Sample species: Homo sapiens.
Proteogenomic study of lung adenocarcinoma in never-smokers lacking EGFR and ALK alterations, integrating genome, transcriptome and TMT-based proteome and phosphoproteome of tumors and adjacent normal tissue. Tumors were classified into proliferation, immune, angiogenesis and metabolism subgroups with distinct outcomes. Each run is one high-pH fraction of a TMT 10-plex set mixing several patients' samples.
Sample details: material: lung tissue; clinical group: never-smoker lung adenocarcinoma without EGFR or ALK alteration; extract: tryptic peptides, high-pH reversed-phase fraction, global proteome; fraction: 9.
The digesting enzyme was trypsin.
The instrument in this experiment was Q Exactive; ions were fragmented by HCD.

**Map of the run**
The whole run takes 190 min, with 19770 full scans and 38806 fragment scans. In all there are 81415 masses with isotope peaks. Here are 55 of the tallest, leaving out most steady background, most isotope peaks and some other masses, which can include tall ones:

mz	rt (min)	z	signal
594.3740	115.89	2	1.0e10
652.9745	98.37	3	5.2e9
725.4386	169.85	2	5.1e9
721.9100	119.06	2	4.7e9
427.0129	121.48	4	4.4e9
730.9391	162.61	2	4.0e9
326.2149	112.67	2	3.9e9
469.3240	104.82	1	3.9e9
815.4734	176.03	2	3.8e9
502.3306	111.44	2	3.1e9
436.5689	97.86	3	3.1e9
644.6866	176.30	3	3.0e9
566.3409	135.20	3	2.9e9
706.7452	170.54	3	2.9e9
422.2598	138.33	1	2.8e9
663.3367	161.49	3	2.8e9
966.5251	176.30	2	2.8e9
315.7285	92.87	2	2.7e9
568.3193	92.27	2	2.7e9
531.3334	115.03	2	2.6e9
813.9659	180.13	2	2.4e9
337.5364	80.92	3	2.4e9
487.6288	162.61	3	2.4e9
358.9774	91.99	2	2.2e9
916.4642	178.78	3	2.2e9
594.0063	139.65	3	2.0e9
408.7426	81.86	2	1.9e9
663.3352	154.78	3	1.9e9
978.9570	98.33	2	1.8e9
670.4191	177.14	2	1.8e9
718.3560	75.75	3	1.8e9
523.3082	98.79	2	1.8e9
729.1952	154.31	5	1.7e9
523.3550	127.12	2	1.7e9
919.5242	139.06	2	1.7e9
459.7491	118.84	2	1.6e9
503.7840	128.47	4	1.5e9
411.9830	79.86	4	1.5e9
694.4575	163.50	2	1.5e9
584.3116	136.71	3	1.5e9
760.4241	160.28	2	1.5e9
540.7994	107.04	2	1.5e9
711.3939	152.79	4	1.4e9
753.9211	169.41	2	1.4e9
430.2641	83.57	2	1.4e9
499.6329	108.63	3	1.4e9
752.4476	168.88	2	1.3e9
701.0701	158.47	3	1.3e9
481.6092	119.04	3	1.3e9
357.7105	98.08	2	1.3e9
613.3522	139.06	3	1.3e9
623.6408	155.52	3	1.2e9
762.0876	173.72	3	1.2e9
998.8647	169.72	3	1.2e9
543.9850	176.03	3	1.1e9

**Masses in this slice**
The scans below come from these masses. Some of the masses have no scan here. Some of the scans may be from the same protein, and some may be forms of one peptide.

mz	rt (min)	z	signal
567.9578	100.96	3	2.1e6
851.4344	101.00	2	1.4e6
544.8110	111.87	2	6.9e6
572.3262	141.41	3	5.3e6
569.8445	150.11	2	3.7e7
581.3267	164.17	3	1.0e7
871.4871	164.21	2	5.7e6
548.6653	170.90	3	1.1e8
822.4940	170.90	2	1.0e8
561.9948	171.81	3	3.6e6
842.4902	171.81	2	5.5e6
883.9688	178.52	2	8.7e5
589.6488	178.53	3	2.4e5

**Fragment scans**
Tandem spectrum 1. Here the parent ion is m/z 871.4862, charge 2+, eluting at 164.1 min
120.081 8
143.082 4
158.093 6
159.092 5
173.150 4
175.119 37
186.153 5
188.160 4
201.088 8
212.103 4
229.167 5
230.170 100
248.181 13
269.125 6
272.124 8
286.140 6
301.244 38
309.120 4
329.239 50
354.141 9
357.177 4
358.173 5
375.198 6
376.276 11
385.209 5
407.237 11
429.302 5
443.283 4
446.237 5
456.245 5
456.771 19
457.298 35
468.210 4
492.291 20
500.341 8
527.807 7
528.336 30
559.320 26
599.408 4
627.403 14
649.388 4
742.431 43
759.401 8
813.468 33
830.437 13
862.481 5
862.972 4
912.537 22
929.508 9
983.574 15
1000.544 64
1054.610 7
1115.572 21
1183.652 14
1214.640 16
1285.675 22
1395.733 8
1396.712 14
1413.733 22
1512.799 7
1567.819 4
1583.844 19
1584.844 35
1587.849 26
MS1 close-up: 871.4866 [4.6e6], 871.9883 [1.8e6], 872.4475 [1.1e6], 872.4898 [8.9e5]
Top candidate: (tmt)-VQAVDAVAAELAAER [99%]
Peaks accounted for: internal-AA 143.082, y1-NH3 158.093, y1 175.119, internal-AE 201.088, whole tag 230.170, internal-AAE 272.124, internal-AVD 286.140, a1 301.244, b1 329.239, internal-AVDA 357.177, y3-NH3 358.173, y3 375.198, internal-VDAV 385.209, a2 429.302, y4 446.237, b2 457.298, a3 500.341, b3 528.336, y5 559.320, a4 599.408, b4 627.403, b5 742.431, y7 759.401, b6 813.468, y8 830.437, precursor-H2O 2+ 862.481, precursor-NH3 2+ 862.972, b7 912.537, y9 929.508, b8 983.574, y10 1000.544, b9 1054.610, y11 1115.572, b10 1183.652, y12 1214.640, y13 1285.675, y14-H2O 1395.733, y14-NH3 1396.712, y14 1413.733

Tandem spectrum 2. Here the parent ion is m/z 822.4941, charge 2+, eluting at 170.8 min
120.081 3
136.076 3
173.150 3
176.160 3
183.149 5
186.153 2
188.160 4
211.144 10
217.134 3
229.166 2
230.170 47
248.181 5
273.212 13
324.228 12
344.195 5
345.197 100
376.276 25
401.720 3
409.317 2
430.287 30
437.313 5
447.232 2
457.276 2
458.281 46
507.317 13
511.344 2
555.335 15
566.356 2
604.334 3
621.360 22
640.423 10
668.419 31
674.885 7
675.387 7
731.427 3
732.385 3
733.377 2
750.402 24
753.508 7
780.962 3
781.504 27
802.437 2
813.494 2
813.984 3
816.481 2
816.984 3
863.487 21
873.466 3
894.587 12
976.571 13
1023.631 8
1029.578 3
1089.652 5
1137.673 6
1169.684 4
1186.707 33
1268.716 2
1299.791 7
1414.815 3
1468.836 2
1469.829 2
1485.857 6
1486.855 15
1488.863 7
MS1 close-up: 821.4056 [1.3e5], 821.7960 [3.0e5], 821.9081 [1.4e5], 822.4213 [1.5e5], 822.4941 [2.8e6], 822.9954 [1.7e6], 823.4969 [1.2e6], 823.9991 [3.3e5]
Top candidate: (tmt)-DLPLLIENMK(tmt) [99%]
Peaks accounted for: internal-LP-CO 183.149, internal-LP 211.144, whole tag 230.170, internal-LPL 324.228, b1 345.197, y1 376.276, a2 430.287, internal-LPLL 437.313, b2 458.281, y2 507.317, b3 555.335, internal-PLLIE 566.356, y3-NH3 604.334, y3 621.360, a4 640.423, b4 668.419, y4-H2O 732.385, y4-NH3 733.377, y4 750.402, a5 753.508, b5 781.504, precursor-H2O 2+ 813.494, precursor-NH3 2+ 813.984, y5 863.487, b6 894.587, y6 976.571, b7 1023.631, y7 1089.652, b8 1137.673, y8-NH3 1169.684, y8 1186.707, b9 1268.716, y9 1299.791

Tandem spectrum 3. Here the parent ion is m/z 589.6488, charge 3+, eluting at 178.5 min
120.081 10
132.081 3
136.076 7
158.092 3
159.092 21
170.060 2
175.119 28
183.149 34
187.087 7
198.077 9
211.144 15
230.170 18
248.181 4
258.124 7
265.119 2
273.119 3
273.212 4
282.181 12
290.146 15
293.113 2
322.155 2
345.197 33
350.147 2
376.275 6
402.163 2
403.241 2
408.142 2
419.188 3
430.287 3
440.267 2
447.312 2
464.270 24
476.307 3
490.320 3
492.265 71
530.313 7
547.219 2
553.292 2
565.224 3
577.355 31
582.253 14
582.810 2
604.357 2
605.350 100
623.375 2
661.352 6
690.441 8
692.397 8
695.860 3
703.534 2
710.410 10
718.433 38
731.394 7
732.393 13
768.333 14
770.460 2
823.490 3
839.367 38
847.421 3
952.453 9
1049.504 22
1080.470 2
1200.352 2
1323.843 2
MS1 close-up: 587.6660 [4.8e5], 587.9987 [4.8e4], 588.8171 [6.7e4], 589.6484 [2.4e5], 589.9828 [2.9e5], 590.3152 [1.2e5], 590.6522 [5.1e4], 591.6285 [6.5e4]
Top candidate: (tmt)-DFLIPIAWYEDR [99%]
Peaks accounted for: F immonium 120.081, Y immonium 136.076, y1-NH3 158.092, W immonium 159.092, y1 175.119, internal-IP-CO 183.149, internal-IP 211.144, whole tag 230.170, internal-AW 258.124, internal-YE-CO 265.119, y2-NH3 273.119, internal-PIA 282.181, y2 290.146, internal-YE 293.113, internal-WY-CO 322.155, b1 345.197, internal-WY 350.147, y3-NH3 402.163, internal-YED 408.142, y3 419.188, a2 464.270, b2 492.265, y4-NH3 565.224, a3 577.355, y4 582.253, b3 605.350, a4 690.441, b4 718.433, y5 768.333, y6 839.367, y7 952.453, y8 1049.504

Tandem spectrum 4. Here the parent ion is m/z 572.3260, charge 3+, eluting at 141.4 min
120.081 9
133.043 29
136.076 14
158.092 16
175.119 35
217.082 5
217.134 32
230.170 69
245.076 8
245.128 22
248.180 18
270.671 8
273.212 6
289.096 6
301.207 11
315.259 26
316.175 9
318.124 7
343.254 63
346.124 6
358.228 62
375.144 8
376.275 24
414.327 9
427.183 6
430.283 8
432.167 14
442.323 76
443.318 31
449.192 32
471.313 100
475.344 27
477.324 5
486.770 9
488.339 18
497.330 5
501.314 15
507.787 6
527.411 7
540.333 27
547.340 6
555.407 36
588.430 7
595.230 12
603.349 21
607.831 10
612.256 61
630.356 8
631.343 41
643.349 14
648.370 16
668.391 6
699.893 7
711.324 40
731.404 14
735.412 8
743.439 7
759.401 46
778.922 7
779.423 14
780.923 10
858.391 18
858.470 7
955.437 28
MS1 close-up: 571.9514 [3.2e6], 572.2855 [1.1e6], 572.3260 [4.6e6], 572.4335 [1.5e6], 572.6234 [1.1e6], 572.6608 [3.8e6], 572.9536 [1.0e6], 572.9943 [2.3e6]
Top candidate: (tmt)-LAGTERDLEAIAAR [99%]
Peaks accounted for: y1-NH3 158.092, y1 175.119, whole tag 230.170, a1 315.259, b1 343.254, a3 443.318, b3 471.313, b7 2+ 486.770, y5 501.314, y9 2+ 507.787, b9 2+ 607.831, y6 630.356, b10 2+ 643.349, b11 2+ 699.893, b12 2+ 735.412, y7 743.439, y8 858.470

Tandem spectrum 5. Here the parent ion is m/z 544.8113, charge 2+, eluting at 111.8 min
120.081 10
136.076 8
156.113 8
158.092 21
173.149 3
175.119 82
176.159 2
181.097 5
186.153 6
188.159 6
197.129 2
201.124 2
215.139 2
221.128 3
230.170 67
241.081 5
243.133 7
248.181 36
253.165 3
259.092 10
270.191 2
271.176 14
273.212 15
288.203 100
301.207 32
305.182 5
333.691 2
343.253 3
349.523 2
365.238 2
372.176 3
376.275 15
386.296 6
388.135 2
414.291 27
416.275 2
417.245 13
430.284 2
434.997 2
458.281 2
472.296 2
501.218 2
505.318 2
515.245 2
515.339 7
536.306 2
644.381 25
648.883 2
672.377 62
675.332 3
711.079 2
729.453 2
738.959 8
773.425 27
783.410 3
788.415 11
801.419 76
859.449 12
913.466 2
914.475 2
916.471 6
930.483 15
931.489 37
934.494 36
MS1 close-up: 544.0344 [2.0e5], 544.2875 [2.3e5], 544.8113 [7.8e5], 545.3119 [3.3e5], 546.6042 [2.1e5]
Top candidate: (tmt)-ALEEEIR [45%]
Peaks accounted for: y1-NH3 158.092, y1 175.119, internal-LE-CO 215.139, whole tag 230.170, internal-EE-H2O 241.081, internal-LE 243.133, internal-EE 259.092, y2-H2O 270.191, y2-NH3 271.176, a1 273.212, y2 288.203, b1 301.207, internal-LEE 372.176, a2 386.296, internal-EEE 388.135, b2 414.291, y3 417.245, internal-LEEE 501.218, a3 515.339, a4 644.381, b4 672.377, y5 675.332, a5 773.425, b5-H2O 783.410, y6 788.415, b5 801.419

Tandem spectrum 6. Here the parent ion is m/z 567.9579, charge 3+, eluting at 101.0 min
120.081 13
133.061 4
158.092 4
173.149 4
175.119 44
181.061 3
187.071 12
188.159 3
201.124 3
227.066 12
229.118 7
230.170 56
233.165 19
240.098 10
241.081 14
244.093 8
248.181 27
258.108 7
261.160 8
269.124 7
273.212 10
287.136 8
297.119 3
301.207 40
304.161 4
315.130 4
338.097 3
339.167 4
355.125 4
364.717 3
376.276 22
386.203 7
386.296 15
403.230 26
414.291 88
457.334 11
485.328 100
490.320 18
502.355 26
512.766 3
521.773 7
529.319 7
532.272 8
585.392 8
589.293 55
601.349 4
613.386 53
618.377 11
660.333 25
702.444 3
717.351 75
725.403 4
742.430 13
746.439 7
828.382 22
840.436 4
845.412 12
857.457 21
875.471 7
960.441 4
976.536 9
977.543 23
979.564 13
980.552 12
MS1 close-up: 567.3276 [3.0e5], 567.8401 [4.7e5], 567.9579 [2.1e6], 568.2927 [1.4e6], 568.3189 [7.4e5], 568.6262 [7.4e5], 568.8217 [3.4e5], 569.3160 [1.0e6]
Top candidate: (tmt)-ALAQEDQGAGEVER [99%]
Peaks accounted for: y1-NH3 158.092, y1 175.119, internal-GE 187.071, internal-EV-CO 201.124, internal-EV 229.118, whole tag 230.170, internal-QE-H2O 240.098, internal-DQ 244.093, internal-QE 258.108, a1 273.212, y2-NH3 287.136, b1 301.207, y2 304.161, internal-GAGE 315.130, y3-NH3 386.203, a2 386.296, y3 403.230, b2 414.291, a3 457.334, b3 485.328, y4 532.272, a4 585.392, y5 589.293, b4 613.386, y6 660.333, y7 717.351, b5-NH3 725.403, b5 742.430, y8-NH3 828.382, b6-NH3 840.436, y8 845.412, b6 857.457, y9 960.441

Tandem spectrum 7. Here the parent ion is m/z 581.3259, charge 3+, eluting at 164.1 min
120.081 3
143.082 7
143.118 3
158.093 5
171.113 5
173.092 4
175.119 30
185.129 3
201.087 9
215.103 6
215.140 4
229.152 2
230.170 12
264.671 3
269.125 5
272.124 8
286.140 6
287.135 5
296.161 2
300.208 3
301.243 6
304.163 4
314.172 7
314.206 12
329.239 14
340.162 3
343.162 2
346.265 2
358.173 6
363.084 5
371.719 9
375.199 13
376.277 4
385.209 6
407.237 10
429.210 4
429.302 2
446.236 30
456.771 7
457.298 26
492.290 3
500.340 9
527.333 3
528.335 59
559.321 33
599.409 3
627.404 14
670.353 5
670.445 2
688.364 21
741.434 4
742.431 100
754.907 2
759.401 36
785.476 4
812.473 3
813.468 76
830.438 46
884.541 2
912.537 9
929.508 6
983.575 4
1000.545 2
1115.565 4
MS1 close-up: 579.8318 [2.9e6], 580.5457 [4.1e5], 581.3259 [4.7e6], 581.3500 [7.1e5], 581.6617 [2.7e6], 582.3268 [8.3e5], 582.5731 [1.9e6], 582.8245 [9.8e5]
Same neutral mass as scan 1, at another charge and at about the same time. Recurring here: scan 1's y3, y4, y5, y7, y8, y9, y10 and y11.
Top candidate: (tmt)-VQAVDAVAAELAAER [99%]
Peaks accounted for: internal-AA 143.082, internal-AV-CO 143.118, y1-NH3 158.093, internal-AV 171.113, internal-AE-CO 173.092, y1 175.119, internal-LA 185.129, internal-AE 201.087, internal-VD 215.103, whole tag 230.170, internal-AAE 272.124, internal-AVD 286.140, y2-NH3 287.135, internal-AEL-H2O 296.161, a1 301.243, y2 304.163, internal-AEL 314.172, b1 329.239, y3-NH3 358.173, y3 375.199, internal-VDAV 385.209, y4-NH3 429.210, a2 429.302, y4 446.236, b2 457.298, a3 500.340, b3 528.335, y5 559.321, a4 599.409, b4 627.404, y6-H2O 670.353, y6 688.364, b5 742.431, y7 759.401, a6 785.476, b6 813.468, y8 830.438, a7 884.541, b7 912.537, y9 929.508, b8 983.575, y10 1000.545, y11 1115.565

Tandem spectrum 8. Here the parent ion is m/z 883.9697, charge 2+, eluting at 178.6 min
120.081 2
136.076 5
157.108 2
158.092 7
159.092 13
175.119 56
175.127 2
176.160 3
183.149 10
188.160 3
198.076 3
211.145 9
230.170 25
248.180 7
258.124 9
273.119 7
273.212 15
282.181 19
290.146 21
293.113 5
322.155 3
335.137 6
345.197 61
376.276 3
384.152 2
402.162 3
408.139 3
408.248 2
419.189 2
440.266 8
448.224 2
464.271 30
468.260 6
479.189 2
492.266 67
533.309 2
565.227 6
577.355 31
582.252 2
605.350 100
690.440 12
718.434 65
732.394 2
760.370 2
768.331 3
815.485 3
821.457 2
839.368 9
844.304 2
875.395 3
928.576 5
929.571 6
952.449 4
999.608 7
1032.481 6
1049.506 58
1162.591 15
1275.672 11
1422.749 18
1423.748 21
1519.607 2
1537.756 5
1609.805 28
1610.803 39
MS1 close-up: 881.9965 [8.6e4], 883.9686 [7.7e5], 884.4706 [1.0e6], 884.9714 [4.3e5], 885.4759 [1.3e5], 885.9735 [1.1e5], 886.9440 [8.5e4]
The same neutral mass as scan 3, at another charge and at about the same time. The peaks in common include that scan's y1, y2, y3, y4, y5, y6, y7 and y8.
Top candidate: (tmt)-DFLIPIAWYEDR [99%]
Peaks accounted for: F immonium 120.081, Y immonium 136.076, y1-H2O 157.108, y1-NH3 158.092, W immonium 159.092, y1 175.119, internal-IP-CO 183.149, internal-IP 211.145, whole tag 230.170, internal-AW 258.124, y2-NH3 273.119, internal-PIA 282.181, y2 290.146, internal-YE 293.113, b1 345.197, y3-NH3 402.162, internal-YED 408.139, y3 419.189, a2 464.271, internal-PIAW 468.260, b2 492.266, y4-NH3 565.227, a3 577.355, y4 582.252, b3 605.350, a4 690.440, b4 718.434, internal-PIAWYE 760.370, y5 768.331, b5 815.485, y6 839.368, b6 928.576, y7 952.449, b7 999.608, y8-NH3 1032.481, y8 1049.506, y9 1162.591, y10 1275.672, y11 1422.749, y11 iso1 1423.748

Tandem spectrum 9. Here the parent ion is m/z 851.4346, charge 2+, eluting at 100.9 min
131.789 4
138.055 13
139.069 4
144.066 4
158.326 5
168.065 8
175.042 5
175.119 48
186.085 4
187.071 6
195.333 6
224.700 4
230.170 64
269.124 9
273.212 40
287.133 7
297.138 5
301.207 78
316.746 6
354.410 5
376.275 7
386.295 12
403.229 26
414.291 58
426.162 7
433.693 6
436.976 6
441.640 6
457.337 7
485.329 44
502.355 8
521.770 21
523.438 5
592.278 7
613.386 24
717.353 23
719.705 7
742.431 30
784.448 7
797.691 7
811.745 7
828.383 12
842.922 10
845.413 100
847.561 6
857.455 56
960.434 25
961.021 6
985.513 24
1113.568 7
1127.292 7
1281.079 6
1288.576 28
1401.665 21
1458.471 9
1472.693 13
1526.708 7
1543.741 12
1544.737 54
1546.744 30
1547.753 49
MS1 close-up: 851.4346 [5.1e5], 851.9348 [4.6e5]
Same neutral mass as scan 6, in a different charge state and at about the same time. Shared peaks include scan 6's b4, b5, b6, y1, y3, y7, y8 and y9.
Top candidate: (tmt)-ALAQEDQGAGEVER [99%]
Peaks accounted for: y1 175.119, internal-QG 186.085, internal-GE 187.071, whole tag 230.170, a1 273.212, y2-NH3 287.133, b1 301.207, a2 386.295, y3 403.229, b2 414.291, a3 457.337, b3 485.329, b4 613.386, y7 717.353, b5 742.431, y8-NH3 828.383, precursor-NH3 2+ 842.922, y8 845.413, b6 857.455, y9 960.434, b7 985.513, b9 1113.568, y12 1288.576, y13 1401.665

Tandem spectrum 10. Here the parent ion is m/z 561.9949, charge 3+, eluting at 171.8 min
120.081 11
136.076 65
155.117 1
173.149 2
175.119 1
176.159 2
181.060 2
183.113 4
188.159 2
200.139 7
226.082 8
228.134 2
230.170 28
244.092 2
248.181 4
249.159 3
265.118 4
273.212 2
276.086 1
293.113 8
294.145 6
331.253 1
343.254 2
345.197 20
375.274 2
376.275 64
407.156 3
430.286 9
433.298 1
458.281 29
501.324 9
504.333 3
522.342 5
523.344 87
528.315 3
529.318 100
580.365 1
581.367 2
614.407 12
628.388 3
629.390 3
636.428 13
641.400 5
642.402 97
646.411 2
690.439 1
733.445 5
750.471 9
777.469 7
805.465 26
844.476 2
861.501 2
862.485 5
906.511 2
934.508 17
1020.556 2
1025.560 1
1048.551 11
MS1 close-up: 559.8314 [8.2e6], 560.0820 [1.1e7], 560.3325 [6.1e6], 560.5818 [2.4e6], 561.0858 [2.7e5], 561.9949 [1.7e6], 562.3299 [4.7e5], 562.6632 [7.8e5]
Top candidate: (tmt)-DLALYENLFK(tmt) [99%]
Peaks accounted for: F immonium 120.081, Y immonium 136.076, internal-NL-CO 200.139, internal-EN-H2O 226.082, internal-NL 228.134, whole tag 230.170, internal-EN 244.092, internal-YE-CO 265.118, internal-YE 293.113, b1 345.197, y1 376.275, internal-YEN 407.156, a2 430.286, b2 458.281, a3 501.324, y2 523.344, b3 529.318, a4 614.407, y3 636.428, b4 642.402, y4-NH3 733.445, y4 750.471, a5 777.469, b5 805.465, y5-H2O 861.501, y5-NH3 862.485, a6 906.511, b6 934.508, a7 1020.556, y6-NH3 1025.560, b7 1048.551

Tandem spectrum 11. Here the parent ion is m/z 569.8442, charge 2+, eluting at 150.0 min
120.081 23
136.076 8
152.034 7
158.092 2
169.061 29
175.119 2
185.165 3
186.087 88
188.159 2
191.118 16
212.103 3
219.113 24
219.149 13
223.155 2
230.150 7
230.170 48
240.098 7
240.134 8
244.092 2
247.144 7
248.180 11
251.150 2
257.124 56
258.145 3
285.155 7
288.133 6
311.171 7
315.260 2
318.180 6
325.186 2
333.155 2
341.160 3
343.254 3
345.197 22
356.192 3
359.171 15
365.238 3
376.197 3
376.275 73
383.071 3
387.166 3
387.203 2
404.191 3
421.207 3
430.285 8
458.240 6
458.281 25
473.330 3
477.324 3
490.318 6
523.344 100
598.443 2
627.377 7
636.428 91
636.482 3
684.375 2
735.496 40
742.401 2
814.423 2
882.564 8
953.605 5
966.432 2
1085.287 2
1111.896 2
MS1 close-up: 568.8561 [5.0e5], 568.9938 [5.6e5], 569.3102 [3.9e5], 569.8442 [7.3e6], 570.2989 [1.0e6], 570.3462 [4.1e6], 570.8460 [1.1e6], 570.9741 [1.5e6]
Top candidate: GQAFVIFK(tmt) [99%]
Peaks accounted for: F immonium 120.081, a2 158.092, b2-NH3 169.061, b2 186.087, internal-AF-CO 191.118, internal-AF 219.113, internal-FV-CO 219.149, whole tag 230.170, b3-NH3 240.098, internal-FV 247.144, b3 257.124, internal-AFV 318.180, a4 376.197, y1 376.275, b4-NH3 387.166, b4 404.191, y2 523.344, y3 636.428, y4 735.496, y5 882.564, y6 953.605

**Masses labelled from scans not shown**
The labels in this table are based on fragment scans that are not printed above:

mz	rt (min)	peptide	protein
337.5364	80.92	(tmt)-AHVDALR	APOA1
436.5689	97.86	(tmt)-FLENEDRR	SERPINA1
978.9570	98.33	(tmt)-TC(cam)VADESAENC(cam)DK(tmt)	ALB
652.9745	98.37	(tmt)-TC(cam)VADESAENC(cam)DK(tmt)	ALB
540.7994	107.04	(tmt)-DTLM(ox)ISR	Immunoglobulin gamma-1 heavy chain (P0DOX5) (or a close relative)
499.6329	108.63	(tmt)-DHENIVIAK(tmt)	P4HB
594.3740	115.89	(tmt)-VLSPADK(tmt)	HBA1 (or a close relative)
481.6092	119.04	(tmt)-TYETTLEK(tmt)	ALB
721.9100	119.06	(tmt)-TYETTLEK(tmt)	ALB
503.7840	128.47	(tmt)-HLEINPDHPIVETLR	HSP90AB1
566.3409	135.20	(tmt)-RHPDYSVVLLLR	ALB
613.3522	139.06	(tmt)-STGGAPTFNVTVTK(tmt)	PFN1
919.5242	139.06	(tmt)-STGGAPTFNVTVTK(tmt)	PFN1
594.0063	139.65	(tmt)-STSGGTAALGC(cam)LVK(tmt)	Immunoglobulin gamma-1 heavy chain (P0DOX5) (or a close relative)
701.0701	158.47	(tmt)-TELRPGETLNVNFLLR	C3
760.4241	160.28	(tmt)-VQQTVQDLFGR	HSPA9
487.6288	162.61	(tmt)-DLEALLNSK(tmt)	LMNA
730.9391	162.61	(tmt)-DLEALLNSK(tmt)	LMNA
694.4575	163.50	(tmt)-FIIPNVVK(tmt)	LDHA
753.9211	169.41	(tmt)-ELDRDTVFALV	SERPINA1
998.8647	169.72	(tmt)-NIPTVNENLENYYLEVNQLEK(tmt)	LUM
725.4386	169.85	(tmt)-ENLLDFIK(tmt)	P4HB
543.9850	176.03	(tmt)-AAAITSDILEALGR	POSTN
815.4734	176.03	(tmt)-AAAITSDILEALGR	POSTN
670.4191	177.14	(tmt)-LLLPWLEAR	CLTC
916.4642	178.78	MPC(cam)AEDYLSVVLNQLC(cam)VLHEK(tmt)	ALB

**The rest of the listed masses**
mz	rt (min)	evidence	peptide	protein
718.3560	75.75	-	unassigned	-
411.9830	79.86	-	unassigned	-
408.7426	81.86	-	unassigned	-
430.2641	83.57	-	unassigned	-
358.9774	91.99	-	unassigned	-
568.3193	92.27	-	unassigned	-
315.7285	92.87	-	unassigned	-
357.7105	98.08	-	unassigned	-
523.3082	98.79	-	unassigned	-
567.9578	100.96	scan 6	(tmt)-ALAQEDQGAGEVER	SPTBN2
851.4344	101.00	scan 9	(tmt)-ALAQEDQGAGEVER	SPTBN2
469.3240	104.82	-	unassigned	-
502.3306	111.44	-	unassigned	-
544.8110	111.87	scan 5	(tmt)-ALEEEIR (only a guess)	SPTBN2 (or a close relative), if the peptide is right
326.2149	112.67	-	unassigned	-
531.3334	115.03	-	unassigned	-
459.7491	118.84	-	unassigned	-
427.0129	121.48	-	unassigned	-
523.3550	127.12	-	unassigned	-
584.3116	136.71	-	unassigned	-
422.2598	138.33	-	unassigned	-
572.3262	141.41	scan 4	(tmt)-LAGTERDLEAIAAR	SPTBN2
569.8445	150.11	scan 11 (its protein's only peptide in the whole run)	GQAFVIFK(tmt)	SNRPA (or a close relative) (rests on one peptide)
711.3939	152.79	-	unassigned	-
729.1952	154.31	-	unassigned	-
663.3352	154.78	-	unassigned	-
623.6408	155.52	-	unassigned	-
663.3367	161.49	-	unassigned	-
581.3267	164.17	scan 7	(tmt)-VQAVDAVAAELAAER	SPTBN2
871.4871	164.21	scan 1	(tmt)-VQAVDAVAAELAAER	SPTBN2
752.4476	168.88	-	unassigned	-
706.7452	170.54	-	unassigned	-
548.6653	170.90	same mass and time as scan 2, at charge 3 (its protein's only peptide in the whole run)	(tmt)-DLPLLIENMK(tmt)	AGR3 (rests on one peptide)
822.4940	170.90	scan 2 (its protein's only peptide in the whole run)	(tmt)-DLPLLIENMK(tmt)	AGR3 (rests on one peptide)
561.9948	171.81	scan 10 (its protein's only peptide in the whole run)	(tmt)-DLALYENLFK(tmt)	AFG2B (rests on one peptide)
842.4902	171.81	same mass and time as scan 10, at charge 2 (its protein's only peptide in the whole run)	(tmt)-DLALYENLFK(tmt)	AFG2B (rests on one peptide)
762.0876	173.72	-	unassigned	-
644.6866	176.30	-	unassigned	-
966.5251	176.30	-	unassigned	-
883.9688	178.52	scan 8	(tmt)-DFLIPIAWYEDR	HGD
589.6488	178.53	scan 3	(tmt)-DFLIPIAWYEDR	HGD
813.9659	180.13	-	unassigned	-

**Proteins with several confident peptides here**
- Scans 1, 4, 6, 7 and 9: 3 peptides of Spectrin beta chain, non-erythrocytic 2 (SPTBN2, O15020). These scans cover residues 481-495, 1001-1014 and 1448-1461 of its 2390 residues. Scan 5 may belong here too.